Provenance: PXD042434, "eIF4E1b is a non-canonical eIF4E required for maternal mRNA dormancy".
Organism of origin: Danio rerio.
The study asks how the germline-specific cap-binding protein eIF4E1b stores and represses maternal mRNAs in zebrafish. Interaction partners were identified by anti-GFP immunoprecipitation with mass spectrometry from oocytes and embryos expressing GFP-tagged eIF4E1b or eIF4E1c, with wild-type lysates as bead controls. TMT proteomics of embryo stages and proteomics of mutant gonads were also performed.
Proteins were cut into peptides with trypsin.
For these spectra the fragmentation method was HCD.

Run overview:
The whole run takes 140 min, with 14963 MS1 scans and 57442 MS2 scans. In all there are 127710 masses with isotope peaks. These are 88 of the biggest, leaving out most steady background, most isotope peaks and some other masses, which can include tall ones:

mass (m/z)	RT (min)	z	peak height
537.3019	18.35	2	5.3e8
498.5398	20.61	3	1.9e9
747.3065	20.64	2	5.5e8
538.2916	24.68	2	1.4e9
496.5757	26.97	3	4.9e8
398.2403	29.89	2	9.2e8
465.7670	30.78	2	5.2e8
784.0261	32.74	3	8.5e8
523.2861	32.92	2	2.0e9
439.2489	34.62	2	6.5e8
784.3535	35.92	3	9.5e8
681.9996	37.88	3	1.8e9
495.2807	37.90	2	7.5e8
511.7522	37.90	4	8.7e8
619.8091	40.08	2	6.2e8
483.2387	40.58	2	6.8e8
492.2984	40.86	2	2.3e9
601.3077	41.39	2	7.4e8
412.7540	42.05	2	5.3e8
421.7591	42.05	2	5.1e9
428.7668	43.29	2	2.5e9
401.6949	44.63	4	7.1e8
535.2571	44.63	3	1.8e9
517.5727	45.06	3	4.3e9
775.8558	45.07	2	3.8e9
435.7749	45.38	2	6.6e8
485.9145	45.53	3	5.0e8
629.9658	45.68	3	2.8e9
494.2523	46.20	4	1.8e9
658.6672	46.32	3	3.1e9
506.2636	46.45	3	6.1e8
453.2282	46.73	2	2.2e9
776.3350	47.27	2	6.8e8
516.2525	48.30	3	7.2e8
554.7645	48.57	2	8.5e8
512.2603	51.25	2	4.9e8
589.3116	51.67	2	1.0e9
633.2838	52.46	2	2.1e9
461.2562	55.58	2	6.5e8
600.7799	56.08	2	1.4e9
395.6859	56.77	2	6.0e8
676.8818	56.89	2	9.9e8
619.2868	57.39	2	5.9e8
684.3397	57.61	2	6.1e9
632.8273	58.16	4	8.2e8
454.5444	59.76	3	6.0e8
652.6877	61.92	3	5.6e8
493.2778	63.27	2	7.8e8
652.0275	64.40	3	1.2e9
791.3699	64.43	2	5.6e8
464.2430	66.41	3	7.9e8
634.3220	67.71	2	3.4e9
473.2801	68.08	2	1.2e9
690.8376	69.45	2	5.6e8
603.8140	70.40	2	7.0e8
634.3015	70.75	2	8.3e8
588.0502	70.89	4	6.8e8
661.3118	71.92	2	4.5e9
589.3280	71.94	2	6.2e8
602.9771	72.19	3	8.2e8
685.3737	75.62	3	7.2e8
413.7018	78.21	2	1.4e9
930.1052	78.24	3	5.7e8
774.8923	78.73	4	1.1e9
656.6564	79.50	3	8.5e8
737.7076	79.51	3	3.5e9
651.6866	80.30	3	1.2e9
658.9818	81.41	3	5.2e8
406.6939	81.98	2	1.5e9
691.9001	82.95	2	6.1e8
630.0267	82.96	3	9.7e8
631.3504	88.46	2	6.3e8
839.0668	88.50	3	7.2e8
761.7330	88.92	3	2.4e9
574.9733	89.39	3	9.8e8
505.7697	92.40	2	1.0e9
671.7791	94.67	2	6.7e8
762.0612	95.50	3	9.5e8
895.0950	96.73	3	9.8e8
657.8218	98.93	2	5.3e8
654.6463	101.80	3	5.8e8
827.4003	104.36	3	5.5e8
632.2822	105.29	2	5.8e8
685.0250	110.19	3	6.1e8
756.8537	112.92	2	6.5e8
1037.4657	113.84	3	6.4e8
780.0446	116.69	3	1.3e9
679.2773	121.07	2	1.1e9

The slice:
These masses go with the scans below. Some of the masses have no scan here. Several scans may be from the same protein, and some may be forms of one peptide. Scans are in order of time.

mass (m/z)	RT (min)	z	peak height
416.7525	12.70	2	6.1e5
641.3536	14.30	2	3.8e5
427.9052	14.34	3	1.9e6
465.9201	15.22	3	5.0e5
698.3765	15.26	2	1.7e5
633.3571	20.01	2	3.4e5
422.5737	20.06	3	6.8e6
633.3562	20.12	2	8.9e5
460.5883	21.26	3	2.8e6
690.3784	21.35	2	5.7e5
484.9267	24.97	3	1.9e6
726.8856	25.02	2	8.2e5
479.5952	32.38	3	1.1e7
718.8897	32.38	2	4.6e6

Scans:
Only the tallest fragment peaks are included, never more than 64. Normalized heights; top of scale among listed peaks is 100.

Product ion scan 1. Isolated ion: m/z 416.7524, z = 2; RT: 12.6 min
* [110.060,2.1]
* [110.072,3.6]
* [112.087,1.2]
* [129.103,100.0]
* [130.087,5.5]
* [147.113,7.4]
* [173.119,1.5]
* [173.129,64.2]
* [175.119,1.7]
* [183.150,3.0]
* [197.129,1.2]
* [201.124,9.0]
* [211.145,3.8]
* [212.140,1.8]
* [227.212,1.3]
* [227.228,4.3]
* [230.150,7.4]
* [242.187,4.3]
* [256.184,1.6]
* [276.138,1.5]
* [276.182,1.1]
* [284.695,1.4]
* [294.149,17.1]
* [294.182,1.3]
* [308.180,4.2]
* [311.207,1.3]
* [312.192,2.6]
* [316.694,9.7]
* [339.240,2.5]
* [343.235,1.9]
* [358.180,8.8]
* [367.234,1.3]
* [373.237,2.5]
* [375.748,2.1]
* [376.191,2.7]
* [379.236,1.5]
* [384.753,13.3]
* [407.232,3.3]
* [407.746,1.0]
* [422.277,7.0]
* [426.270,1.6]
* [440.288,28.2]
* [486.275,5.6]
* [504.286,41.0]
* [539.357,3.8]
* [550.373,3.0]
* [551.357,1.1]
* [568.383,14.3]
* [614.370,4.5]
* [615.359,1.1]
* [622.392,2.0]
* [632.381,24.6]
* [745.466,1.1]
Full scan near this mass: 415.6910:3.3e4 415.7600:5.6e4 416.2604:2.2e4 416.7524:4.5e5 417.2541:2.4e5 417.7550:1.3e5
Peaks accounted for:
y1 +K	147.113
y2 +M(+15.99)	294.149
y3 +I	407.232
y4 +P	504.286
y5 +K	632.381
y5²⁺	316.694
y6 +L	745.466
y6²⁺	373.237
b2 +SL	201.124
b4 +KP	426.270
b5 +I	539.357
y1-H2O	129.103
y1-NH3	130.087
y2-CH4SO	230.150
y2-H2O	276.138
y3-CH4SO	343.235
y4-CH4SO	440.288
y4-H2O	486.275
y5-CH4SO	568.383
y5-NH3	615.359
y5-CH4SO²⁺	284.695
y5-NH3²⁺	308.180
b3-H2O	311.207
b3-NH3	312.192
b6-CH4SO	622.392
a2	173.129
precursor-CH4SO²⁺	384.753
precursor-H2O²⁺	407.746
int(PI-CO)	183.150
int(PI)	211.145
int(LK)	242.187
int(LKP)	339.240
int(PIM(+15.99))	358.180
Peptide matches:
- SLKPIM(+15.99)K	0.99
Protein: Vitellogenin 1 (vtg1, Q1LWN2)

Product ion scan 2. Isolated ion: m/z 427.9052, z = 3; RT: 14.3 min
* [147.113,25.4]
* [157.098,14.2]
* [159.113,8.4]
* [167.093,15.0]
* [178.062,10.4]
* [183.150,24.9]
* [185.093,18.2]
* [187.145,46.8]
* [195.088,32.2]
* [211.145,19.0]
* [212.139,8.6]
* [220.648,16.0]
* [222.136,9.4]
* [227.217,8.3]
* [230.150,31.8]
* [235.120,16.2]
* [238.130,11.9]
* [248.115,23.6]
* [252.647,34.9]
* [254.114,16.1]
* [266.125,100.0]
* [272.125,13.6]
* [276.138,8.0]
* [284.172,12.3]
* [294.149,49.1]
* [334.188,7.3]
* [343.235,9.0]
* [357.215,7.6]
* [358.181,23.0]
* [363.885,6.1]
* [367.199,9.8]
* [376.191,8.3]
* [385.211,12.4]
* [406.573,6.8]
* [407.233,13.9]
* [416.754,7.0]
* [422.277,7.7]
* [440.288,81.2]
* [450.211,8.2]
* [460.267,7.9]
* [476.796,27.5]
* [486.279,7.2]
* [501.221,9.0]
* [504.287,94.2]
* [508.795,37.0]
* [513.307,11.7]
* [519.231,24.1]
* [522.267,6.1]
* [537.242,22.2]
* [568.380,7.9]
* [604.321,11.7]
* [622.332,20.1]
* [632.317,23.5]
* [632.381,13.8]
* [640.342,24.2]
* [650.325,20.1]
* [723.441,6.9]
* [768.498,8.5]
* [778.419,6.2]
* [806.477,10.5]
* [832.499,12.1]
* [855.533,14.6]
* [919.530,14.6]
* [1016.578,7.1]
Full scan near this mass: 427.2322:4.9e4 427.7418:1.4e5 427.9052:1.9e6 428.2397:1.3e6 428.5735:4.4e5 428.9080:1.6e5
Compared with scan 1, the neutral mass is about 449.20 Da heavier. Recurring here: that scan's y1, y2, y3, y4 and y5. Shifted by that mass: scan 1's b2 to 650.325 (b7 here).
Peaks accounted for:
y1 +K	147.113
y2 +M(+15.99)	294.149
y3 +I	407.233
y4 +P	504.287
y4²⁺	252.647
y5 +K	632.381
y7 +SL	832.499
y7²⁺	416.754
y8 +S	919.530
y8²⁺	460.267
y9 +P	1016.578
y9²⁺	508.795
b3 +AGH	266.125
b5 +PS	450.211
b6 +S	537.242
b7 +L	650.325
b8 +K	778.419
y2-CH4SO	230.150
y2-H2O	276.138
y3-CH4SO	343.235
y4-CH4SO	440.288
y4-H2O	486.279
y4-CH4SO²⁺	220.648
y5-CH4SO	568.380
y7-CH4SO	768.498
y8-CH4SO	855.533
y9-CH4SO²⁺	476.796
b3-H2O	248.115
b6-H2O	519.231
b7-H2O	632.317
a3	238.130
a7	622.332
precursor-CH4SO³⁺	406.573
int(PS-CO)	157.098
int(GH-CO)	167.093
int(PI-CO)	183.150
int(PS)	185.093
int(GH)	195.088
int(PI)	211.145
int(HP)	235.120
int(PSS-H2O)	254.114
int(PSS)	272.125
int(PIM(+15.99))	358.181
int(PSSL)	385.211
int(PSSLK)	513.307
Peptide matches:
- AGHPSSLKPIM(+15.99)K	0.99
Protein: Vitellogenin 1 (vtg1, Q1LWN2)

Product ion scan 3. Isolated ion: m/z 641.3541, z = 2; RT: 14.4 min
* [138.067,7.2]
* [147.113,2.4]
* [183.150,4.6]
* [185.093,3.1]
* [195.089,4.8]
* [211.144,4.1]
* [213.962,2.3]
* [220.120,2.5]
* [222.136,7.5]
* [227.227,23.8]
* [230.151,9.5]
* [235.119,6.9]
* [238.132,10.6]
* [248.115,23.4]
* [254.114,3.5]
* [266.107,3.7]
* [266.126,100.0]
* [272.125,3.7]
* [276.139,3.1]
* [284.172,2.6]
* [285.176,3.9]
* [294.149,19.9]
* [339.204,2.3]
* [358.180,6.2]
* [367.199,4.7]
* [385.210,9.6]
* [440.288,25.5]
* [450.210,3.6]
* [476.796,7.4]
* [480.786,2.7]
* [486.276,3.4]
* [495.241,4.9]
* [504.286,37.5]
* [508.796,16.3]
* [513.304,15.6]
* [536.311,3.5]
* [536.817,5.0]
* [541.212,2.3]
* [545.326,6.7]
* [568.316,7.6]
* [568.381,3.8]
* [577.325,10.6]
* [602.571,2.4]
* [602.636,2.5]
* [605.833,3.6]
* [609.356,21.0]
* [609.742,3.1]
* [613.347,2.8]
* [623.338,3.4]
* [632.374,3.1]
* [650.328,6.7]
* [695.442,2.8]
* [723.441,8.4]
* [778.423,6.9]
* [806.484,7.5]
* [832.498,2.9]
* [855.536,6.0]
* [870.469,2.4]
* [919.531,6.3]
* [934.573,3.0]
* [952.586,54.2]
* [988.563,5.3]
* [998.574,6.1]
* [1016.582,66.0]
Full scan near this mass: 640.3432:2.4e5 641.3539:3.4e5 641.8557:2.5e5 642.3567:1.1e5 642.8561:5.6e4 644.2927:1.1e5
The same neutral mass as scan 2, in a different charge state and at about the same time. Shared peaks include that scan's b8, y1, y2, y4, y7, y8, y9 and y9²⁺.
Peaks accounted for:
y1 +K	147.113
y2 +M(+15.99)	294.149
y4 +PI	504.286
y7 +SLK	832.498
y8 +S	919.531
y9 +P	1016.582
y9²⁺	508.796
y10²⁺ +H	577.325
y11²⁺ +G	605.833
b3 +AGH	266.126
b5 +PS	450.210
b7 +SL	650.328
b8 +K	778.423
b10 +PI	988.563
y2-CH4SO	230.151
y2-H2O	276.139
y4-CH4SO	440.288
y4-H2O	486.276
y5-CH4SO	568.381
y8-CH4SO	855.536
y9-CH4SO	952.586
y9-H2O	998.574
y9-CH4SO²⁺	476.796
y10-CH4SO²⁺	545.326
y10-H2O²⁺	568.316
b3-H2O	248.115
a3	238.132
precursor-CH4SO²⁺	609.356
int(PI-CO)	183.150
int(PS)	185.093
int(GH)	195.089
int(PI)	211.144
int(HP)	235.119
int(PSS-H2O)	254.114
int(PSS)	272.125
int(PIM(+15.99))	358.180
int(PSSL)	385.210
int(PSSLK)	513.304
Peptide matches:
- AGHPSSLKPIM(+15.99)K	0.99
Protein: Vitellogenin 1 (vtg1, Q1LWN2)

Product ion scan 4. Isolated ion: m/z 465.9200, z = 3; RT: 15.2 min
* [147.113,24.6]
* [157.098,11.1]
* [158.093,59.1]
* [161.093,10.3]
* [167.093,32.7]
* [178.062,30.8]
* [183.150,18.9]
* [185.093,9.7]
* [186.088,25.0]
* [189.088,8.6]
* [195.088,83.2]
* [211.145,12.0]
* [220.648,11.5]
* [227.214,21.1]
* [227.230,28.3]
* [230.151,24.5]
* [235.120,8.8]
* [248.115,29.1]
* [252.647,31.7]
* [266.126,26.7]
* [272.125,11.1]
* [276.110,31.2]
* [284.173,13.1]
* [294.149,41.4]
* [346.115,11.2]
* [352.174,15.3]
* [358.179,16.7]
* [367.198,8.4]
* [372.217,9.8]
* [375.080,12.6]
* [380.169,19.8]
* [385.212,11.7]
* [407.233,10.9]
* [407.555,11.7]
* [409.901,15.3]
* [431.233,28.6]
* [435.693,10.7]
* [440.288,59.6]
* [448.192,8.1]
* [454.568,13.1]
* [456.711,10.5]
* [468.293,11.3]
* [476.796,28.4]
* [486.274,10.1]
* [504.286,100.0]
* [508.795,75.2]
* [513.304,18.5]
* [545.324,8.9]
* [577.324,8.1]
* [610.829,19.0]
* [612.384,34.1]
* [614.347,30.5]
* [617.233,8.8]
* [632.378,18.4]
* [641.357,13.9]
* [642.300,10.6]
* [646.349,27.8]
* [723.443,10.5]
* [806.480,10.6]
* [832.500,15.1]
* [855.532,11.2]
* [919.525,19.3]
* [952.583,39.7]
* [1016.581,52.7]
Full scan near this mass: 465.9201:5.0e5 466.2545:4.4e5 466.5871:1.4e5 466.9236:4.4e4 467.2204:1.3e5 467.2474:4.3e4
Relative to scan 2, the neutral mass is about 114.04 Da heavier. Shared peaks include scan 2's y3, y4, y4²⁺, y5, y7, y8, y9 and y9²⁺. Shifted by that mass: scan 2's b3 to 380.169 (b4 here).
Peaks accounted for:
y1 +K	147.113
y2 +M(+15.99)	294.149
y3 +I	407.233
y4 +P	504.286
y4²⁺	252.647
y5 +K	632.378
y7 +SL	832.500
y8 +S	919.525
y9 +P	1016.581
y9²⁺	508.795
y10²⁺ +H	577.324
y12²⁺ +AG	641.357
b2 +NA	186.088
b4 +GH	380.169
y2-CH4SO	230.151
y4-CH4SO	440.288
y4-H2O	486.274
y4-CH4SO²⁺	220.648
y8-CH4SO	855.532
y9-CH4SO	952.583
y9-CH4SO²⁺	476.796
y10-CH4SO²⁺	545.324
a2	158.093
a4	352.174
int(AGH)	266.126
int(PSS)	272.125
int(PIM(+15.99))	358.179
int(PSSL)	385.212
int(PSSLK)	513.304
Peptide matches:
- NAGHPSSLKPIM(+15.99)K	0.99
Protein: Vitellogenin 1 (vtg1, Q1LWN2)

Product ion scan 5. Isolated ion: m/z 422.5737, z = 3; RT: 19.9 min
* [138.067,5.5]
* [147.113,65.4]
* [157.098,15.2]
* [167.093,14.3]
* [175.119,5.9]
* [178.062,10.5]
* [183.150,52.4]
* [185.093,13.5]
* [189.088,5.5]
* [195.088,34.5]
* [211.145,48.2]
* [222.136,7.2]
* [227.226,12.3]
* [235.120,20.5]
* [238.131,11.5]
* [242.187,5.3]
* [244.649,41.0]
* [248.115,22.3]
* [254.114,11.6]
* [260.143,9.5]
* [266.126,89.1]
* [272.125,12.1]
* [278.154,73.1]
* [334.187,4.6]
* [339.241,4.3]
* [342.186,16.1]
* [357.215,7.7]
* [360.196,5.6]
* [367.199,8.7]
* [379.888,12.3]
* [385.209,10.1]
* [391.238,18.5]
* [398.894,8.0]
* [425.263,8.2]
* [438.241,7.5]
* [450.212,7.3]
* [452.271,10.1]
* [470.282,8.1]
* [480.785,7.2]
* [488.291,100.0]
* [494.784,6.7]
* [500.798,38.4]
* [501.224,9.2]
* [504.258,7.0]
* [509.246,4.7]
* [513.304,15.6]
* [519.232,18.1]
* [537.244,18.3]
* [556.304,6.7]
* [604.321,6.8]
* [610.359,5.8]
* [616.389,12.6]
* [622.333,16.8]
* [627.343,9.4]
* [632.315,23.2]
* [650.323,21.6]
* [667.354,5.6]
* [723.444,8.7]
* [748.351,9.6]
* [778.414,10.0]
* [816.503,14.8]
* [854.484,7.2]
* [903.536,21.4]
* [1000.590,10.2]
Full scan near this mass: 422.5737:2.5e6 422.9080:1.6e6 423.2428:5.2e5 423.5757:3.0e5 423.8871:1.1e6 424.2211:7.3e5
Relative to scan 3, this peptide measures about 15.99 Da lighter. Shared peaks include that scan's b3, b5, b7 and y1. Moved by the same mass: that scan's y2 to 278.154, y4 to 488.291, y7 to 816.503, y8 to 903.536, y9 to 1000.590.
Peaks accounted for:
y1 +K	147.113
y2 +M	278.154
y3 +I	391.238
y4 +P	488.291
y4²⁺	244.649
y5 +K	616.389
y7 +SL	816.503
y8 +S	903.536
y8²⁺	452.271
y9 +P	1000.590
y9²⁺	500.798
y10³⁺ +H	379.888
y11³⁺ +G	398.894
b3 +AGH	266.126
b5 +PS	450.212
b6 +S	537.244
b7 +L	650.323
b9²⁺ +KP	438.241
b10²⁺ +I	494.784
y2-H2O	260.143
y4-H2O	470.282
b3-H2O	248.115
b6-H2O	519.232
b7-H2O	632.315
a3	238.131
a6	509.246
a7	622.333
int(PS-CO)	157.098
int(GH-CO)	167.093
int(PI-CO)	183.150
int(PS)	185.093
int(GH)	195.088
int(PI)	211.145
int(HP)	235.120
int(LK)	242.187
int(PSS-H2O)	254.114
int(PSS)	272.125
int(LKP)	339.241
int(PIM)	342.186
int(PSSL)	385.209
int(PSSLK)	513.304
int(PSSLKP)	610.359
Peptide matches:
- AGHPSSLKPIMK	0.99
Protein: Vitellogenin 1 (vtg1, Q1LWN2)

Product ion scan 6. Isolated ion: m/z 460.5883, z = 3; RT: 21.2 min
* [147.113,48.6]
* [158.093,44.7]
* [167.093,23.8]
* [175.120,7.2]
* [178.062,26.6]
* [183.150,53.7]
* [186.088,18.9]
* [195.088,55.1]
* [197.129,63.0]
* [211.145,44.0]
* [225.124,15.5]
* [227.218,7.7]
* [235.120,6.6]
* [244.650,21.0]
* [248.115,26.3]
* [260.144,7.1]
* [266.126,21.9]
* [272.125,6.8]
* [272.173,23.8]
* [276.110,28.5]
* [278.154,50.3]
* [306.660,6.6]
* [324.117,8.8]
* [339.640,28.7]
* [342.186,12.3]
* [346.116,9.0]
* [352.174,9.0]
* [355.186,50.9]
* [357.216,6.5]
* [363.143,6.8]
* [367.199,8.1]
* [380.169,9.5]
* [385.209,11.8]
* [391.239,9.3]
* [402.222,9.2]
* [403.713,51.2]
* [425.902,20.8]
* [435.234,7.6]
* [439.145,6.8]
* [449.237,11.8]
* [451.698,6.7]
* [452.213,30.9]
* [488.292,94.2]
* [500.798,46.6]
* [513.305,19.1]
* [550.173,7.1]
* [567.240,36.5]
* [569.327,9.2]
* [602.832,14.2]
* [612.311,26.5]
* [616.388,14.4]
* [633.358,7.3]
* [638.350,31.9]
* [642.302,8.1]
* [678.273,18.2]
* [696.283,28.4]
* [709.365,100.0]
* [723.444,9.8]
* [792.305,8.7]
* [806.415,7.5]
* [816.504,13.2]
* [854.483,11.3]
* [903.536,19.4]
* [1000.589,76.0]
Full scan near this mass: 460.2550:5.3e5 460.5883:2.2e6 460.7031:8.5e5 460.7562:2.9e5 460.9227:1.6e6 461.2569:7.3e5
Relative to scan 4, this peptide measures about 16.00 Da lighter. Recurring here: scan 4's b2, b4 and y1. Shifted by that mass, divided by the ion's charge: scan 4's y2 to 278.154, y3 to 391.239, y4 to 488.292, y4²⁺ to 244.650, y5 to 616.388.
Peaks accounted for:
y1 +K	147.113
y2 +M	278.154
y3 +I	391.239
y4 +P	488.292
y4²⁺	244.650
y5 +K	616.388
y7 +SL	816.504
y8 +S	903.536
y9 +P	1000.589
y9²⁺	500.798
y10²⁺ +H	569.327
y12²⁺ +AG	633.358
b2 +NA	186.088
b4 +GH	380.169
y2-H2O	260.144
b4-NH3	363.143
a2	158.093
a4	352.174
int(AGH)	266.126
int(PSS)	272.125
int(PIM)	342.186
int(PSSL)	385.209
int(PSSLK)	513.305
Peptide matches:
- NAGHPSSLKPIMK	0.99
Protein: Vitellogenin 1 (vtg1, Q1LWN2)

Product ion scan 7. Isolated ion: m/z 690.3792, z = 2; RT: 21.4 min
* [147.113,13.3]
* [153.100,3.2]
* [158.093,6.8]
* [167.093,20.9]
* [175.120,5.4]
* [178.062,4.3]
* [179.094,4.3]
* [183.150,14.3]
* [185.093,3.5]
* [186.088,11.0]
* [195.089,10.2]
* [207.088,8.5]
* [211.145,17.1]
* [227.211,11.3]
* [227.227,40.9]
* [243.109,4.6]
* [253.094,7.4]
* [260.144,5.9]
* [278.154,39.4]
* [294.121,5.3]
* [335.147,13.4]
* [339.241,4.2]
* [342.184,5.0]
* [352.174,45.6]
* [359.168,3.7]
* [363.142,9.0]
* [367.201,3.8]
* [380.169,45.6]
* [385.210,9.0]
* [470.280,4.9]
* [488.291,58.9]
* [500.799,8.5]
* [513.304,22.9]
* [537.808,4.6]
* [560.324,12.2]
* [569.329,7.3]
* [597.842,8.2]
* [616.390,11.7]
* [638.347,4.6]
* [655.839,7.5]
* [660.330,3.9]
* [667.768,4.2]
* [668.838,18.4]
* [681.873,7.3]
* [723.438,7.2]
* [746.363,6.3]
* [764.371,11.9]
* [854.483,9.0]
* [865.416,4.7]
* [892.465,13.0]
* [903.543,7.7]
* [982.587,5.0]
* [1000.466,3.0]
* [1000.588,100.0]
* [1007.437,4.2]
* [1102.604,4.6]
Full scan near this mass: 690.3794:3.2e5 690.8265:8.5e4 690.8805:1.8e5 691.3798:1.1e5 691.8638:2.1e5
Same neutral mass as scan 6, in a different charge state and at about the same time. The peaks in common include scan 6's y1, y2, y4, y5, y8, y9, y9²⁺ and y10²⁺.
Peaks accounted for:
y1 +K	147.113
y2 +M	278.154
y4 +PI	488.291
y5 +K	616.390
y8 +SSL	903.543
y9 +P	1000.588
y9²⁺	500.799
y10²⁺ +H	569.329
y11²⁺ +G	597.842
b2 +NA	186.088
b3 +G	243.109
b4 +H	380.169
b8	764.371
b9 +K	892.465
b11 +PI	1102.604
y2-H2O	260.144
y4-H2O	470.280
y9-H2O	982.587
y10-H2O²⁺	560.324
b4-NH3	363.142
b8-H2O	746.363
a2	158.093
a4	352.174
int(GH-CO)	167.093
int(PI-CO)	183.150
int(PS)	185.093
int(GH)	195.089
int(PI)	211.145
int(LKP)	339.241
int(PIM)	342.184
int(PSSL)	385.210
int(PSSLK)	513.304
Peptide matches:
- NAGHPSSLKPIMK	0.99
Protein: Vitellogenin 1 (vtg1, Q1LWN2)

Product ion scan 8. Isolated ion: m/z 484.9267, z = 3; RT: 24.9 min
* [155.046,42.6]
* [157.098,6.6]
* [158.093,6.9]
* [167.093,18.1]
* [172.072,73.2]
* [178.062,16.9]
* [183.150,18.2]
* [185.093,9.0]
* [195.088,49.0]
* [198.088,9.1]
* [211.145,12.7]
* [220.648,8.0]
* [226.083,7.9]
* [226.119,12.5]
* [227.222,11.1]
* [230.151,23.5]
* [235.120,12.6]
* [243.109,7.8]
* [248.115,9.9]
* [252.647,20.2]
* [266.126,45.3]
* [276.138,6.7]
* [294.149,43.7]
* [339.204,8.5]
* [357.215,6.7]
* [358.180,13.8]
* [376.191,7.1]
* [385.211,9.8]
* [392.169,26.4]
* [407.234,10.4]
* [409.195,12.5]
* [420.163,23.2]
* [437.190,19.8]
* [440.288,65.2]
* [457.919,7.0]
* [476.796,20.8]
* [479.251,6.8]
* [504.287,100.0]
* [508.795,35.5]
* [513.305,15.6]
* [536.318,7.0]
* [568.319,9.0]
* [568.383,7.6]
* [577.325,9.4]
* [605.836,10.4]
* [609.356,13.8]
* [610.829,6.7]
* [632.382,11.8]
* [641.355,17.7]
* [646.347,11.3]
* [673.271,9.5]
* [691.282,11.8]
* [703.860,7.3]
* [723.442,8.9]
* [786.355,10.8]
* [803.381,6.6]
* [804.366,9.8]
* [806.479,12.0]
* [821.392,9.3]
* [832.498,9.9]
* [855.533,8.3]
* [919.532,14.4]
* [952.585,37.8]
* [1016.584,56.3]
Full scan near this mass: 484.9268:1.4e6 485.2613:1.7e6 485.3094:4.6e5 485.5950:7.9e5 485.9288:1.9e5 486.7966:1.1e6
Compared with scan 4, the neutral mass is about 57.02 Da heavier. Recurring here: that scan's y4²⁺, y5, y7, y8, y9, y9²⁺, y10²⁺ and y12²⁺. Moved by the same mass: scan 4's b2 to 243.109 (b3 here), b4 to 437.190 (b5 here).
Peaks accounted for:
y2 +M(+15.99)K	294.149
y3 +I	407.234
y4 +P	504.287
y4²⁺	252.647
y5 +K	632.382
y7 +SL	832.498
y8 +S	919.532
y9 +P	1016.584
y9²⁺	508.795
y10²⁺ +H	577.325
y11²⁺ +G	605.836
y12²⁺ +A	641.355
b2 +GN	172.072
b3 +A	243.109
b5 +GH	437.190
b9	821.392
y2-CH4SO	230.151
y2-H2O	276.138
y4-CH4SO	440.288
y4-CH4SO²⁺	220.648
y5-CH4SO	568.383
y8-CH4SO	855.533
y9-CH4SO	952.585
y9-CH4SO²⁺	476.796
y10-H2O²⁺	568.319
y12-CH4SO²⁺	609.356
b2-NH3	155.046
b3-NH3	226.083
b5-NH3	420.163
b8-NH3	691.282
b9-H2O	803.381
b9-NH3	804.366
a5	409.195
precursor-NH3³⁺	479.251
int(PS-CO)	157.098
int(GH-CO)	167.093
int(PI-CO)	183.150
int(PS)	185.093
int(GH)	195.088
int(PI)	211.145
int(HP)	235.120
int(AGH)	266.126
int(PIM(+15.99))	358.180
int(PSSL)	385.211
int(PSSLK)	513.305
Peptide matches:
- GNAGHPSSLKPIM(+15.99)K	0.99
Protein: Vitellogenin 1 (vtg1, Q1LWN2)

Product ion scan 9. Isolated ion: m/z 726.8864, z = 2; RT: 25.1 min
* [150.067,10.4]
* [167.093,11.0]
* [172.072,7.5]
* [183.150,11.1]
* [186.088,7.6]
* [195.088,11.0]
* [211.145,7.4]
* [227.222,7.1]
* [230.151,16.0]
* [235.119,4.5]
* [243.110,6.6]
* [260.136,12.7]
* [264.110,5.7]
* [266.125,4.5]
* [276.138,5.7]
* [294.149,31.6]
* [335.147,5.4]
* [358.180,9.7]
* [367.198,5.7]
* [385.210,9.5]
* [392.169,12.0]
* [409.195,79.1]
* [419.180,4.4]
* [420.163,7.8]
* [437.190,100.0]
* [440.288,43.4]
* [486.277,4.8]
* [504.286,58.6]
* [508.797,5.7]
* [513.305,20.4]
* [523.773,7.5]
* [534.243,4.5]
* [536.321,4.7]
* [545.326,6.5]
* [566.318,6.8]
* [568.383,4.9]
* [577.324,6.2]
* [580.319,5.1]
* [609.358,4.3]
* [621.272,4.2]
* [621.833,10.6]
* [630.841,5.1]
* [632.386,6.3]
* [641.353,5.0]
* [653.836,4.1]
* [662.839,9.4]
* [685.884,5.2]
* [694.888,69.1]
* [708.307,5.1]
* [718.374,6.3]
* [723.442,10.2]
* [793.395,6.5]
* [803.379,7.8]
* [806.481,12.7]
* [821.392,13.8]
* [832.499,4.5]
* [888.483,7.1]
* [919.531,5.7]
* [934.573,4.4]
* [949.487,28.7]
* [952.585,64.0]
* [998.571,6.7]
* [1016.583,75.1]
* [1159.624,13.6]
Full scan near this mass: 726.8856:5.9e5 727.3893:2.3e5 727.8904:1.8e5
Same neutral mass as scan 8, in a different charge state and at about the same time. Recurring here: that scan's y4, y5, y7, y8, y9, y9²⁺, y10²⁺ and y12²⁺.
Peaks accounted for:
y2 +M(+15.99)K	294.149
y4 +PI	504.286
y5 +K	632.386
y7 +SL	832.499
y8 +S	919.531
y9 +P	1016.583
y9²⁺	508.797
y10²⁺ +H	577.324
y12²⁺ +AG	641.353
b2 +GN	172.072
b3 +A	243.110
b5 +GH	437.190
b6 +P	534.243
b7 +S	621.272
b8 +S	708.307
b9 +L	821.392
b10 +K	949.487
b11²⁺ +P	523.773
b12 +I	1159.624
b12²⁺	580.319
b13²⁺ +M(+15.99)	653.836
y2-CH4SO	230.151
y2-H2O	276.138
y4-CH4SO	440.288
y4-H2O	486.277
y5-CH4SO	568.383
y9-CH4SO	952.585
y9-H2O	998.571
y10-CH4SO²⁺	545.326
y12-CH4SO²⁺	609.358
b5-H2O	419.180
b5-NH3	420.163
b9-H2O	803.379
a5	409.195
a9	793.395
precursor-CH4SO²⁺	694.888
precursor-NH3²⁺	718.374
int(GH-CO)	167.093
int(PI-CO)	183.150
int(NA)	186.088
int(GH)	195.088
int(PI)	211.145
int(HP)	235.119
int(AGH)	266.125
int(PIM(+15.99))	358.180
int(PSSL)	385.210
int(PSSLK)	513.305
Peptide matches:
- GNAGHPSSLKPIM(+15.99)K	0.99
Protein: Vitellogenin 1 (vtg1, Q1LWN2)

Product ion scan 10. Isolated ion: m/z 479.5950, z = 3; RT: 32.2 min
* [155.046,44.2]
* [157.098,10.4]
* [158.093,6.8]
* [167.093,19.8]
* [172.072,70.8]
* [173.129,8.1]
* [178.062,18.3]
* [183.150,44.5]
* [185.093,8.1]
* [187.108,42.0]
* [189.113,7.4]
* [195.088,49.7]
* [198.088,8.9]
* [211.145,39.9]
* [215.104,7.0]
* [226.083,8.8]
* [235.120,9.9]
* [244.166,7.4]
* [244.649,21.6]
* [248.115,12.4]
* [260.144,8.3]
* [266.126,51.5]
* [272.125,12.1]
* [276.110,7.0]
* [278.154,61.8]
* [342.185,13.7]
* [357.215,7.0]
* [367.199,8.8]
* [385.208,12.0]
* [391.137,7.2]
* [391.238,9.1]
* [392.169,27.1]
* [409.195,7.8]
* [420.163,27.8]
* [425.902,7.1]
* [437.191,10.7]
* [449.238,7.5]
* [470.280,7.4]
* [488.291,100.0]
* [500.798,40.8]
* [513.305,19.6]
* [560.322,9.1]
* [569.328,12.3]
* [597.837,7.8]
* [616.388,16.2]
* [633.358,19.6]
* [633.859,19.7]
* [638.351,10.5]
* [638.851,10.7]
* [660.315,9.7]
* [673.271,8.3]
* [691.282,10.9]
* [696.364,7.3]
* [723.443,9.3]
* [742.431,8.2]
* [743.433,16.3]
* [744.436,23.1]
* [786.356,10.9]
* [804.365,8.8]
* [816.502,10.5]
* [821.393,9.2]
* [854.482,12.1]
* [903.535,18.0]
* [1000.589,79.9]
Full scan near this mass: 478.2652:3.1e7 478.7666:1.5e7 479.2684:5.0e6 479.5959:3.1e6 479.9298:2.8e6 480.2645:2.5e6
Against scan 9, the neutral mass is about 16.00 Da lighter. The peaks in common include scan 9's b2, b5 and b9. Shifted by that mass: scan 9's y2 to 278.154, y4 to 488.291, y5 to 616.388, y7 to 816.502, y8 to 903.535.
Peaks accounted for:
y2 +MK	278.154
y3 +I	391.238
y4 +P	488.291
y4²⁺	244.649
y5 +K	616.388
y7 +SL	816.502
y8 +S	903.535
y9 +P	1000.589
y9²⁺	500.798
y10²⁺ +H	569.328
y11²⁺ +G	597.837
y12²⁺ +A	633.358
b2 +GN	172.072
b5 +AGH	437.191
b9	821.393
y2-H2O	260.144
y4-H2O	470.280
y10-H2O²⁺	560.322
b2-NH3	155.046
b3-NH3	226.083
b5-NH3	420.163
b8-NH3	691.282
b9-NH3	804.365
a5	409.195
int(PS-CO)	157.098
int(GH-CO)	167.093
int(PI-CO)	183.150
int(PS)	185.093
int(GH)	195.088
int(PI)	211.145
int(HP)	235.120
int(AGH)	266.126
int(PSS)	272.125
int(PIM)	342.185
int(PSSL)	385.208
int(PSSLK)	513.305
y12²⁺ M+1	633.859
Peptide matches:
- GNAGHPSSLKPIMK	0.99
Protein: Vitellogenin 1 (vtg1, Q1LWN2)

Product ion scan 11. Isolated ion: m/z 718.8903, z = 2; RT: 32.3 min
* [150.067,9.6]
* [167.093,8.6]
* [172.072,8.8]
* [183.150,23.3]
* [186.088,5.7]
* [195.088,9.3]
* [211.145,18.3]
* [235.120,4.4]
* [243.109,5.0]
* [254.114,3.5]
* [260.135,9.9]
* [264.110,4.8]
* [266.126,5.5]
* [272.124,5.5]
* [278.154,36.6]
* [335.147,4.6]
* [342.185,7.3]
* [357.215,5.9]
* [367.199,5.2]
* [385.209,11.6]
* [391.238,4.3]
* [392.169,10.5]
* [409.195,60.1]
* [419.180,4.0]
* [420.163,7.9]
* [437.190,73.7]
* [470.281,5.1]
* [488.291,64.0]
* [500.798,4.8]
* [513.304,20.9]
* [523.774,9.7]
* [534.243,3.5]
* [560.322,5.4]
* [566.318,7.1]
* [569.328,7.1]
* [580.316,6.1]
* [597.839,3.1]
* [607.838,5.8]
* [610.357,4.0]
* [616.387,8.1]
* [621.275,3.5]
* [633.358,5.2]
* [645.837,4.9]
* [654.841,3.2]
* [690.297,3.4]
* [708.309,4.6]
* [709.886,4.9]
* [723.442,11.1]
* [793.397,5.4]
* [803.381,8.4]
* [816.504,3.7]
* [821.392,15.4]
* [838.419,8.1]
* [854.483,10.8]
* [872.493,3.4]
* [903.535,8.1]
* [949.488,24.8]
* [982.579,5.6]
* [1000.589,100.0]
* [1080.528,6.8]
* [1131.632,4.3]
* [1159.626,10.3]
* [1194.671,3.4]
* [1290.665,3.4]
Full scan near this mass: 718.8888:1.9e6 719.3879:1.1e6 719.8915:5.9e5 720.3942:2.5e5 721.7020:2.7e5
The same neutral mass as scan 10, at another charge and at about the same time. The peaks in common include scan 10's y5, y7, y8, y9, y9²⁺, y10²⁺, y11²⁺ and y12²⁺.
Peaks accounted for:
y2 +MK	278.154
y3 +I	391.238
y4 +P	488.291
y5 +K	616.387
y7 +SL	816.504
y8 +S	903.535
y9 +P	1000.589
y9²⁺	500.798
y10²⁺ +H	569.328
y11 +G	1194.671
y11²⁺	597.839
y12²⁺ +A	633.358
b2 +GN	172.072
b3 +A	243.109
b5 +GH	437.190
b6 +P	534.243
b7 +S	621.275
b8 +S	708.309
b9 +L	821.392
b10 +K	949.488
b11²⁺ +P	523.774
b12 +I	1159.626
b12²⁺	580.316
b13 +M	1290.665
b13²⁺	645.837
y4-H2O	470.281
y9-H2O	982.579
y10-H2O²⁺	560.322
b5-H2O	419.180
b5-NH3	420.163
b8-H2O	690.297
b9-H2O	803.381
a5	409.195
a9	793.397
a12	1131.632
precursor-H2O²⁺	709.886
int(GH-CO)	167.093
int(PI-CO)	183.150
int(NA)	186.088
int(GH)	195.088
int(PI)	211.145
int(HP)	235.120
int(PSS-H2O)	254.114
int(AGH)	266.126
int(PSS)	272.124
int(PIM)	342.185
int(PSSL)	385.209
int(PSSLK)	513.304
int(PSSLKP)	610.357
Peptide matches:
- GNAGHPSSLKPIMK	0.99
Protein: Vitellogenin 1 (vtg1, Q1LWN2)

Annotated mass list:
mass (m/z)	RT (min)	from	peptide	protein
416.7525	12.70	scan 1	SLKPIM(+15.99)K	vtg1
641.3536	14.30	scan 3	AGHPSSLKPIM(+15.99)K	vtg1
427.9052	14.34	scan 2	AGHPSSLKPIM(+15.99)K	vtg1
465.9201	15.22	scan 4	NAGHPSSLKPIM(+15.99)K	vtg1
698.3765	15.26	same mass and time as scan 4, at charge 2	NAGHPSSLKPIM(+15.99)K	vtg1
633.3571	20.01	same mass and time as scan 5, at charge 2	AGHPSSLKPIMK	vtg1
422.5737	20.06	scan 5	AGHPSSLKPIMK	vtg1
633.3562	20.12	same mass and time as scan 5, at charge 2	AGHPSSLKPIMK	vtg1
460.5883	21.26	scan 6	NAGHPSSLKPIMK	vtg1
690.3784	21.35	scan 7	NAGHPSSLKPIMK	vtg1
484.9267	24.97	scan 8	GNAGHPSSLKPIM(+15.99)K	vtg1
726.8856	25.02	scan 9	GNAGHPSSLKPIM(+15.99)K	vtg1
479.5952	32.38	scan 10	GNAGHPSSLKPIMK	vtg1
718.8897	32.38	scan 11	GNAGHPSSLKPIMK	vtg1

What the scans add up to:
- Scans 1, 2, 3, 4, 5, 6, 7, 8, 9, 10 and 11: 4 peptides of Vitellogenin 1 (vtg1, Q1LWN2). These scans cover residues 485-498 of its 1362 residues.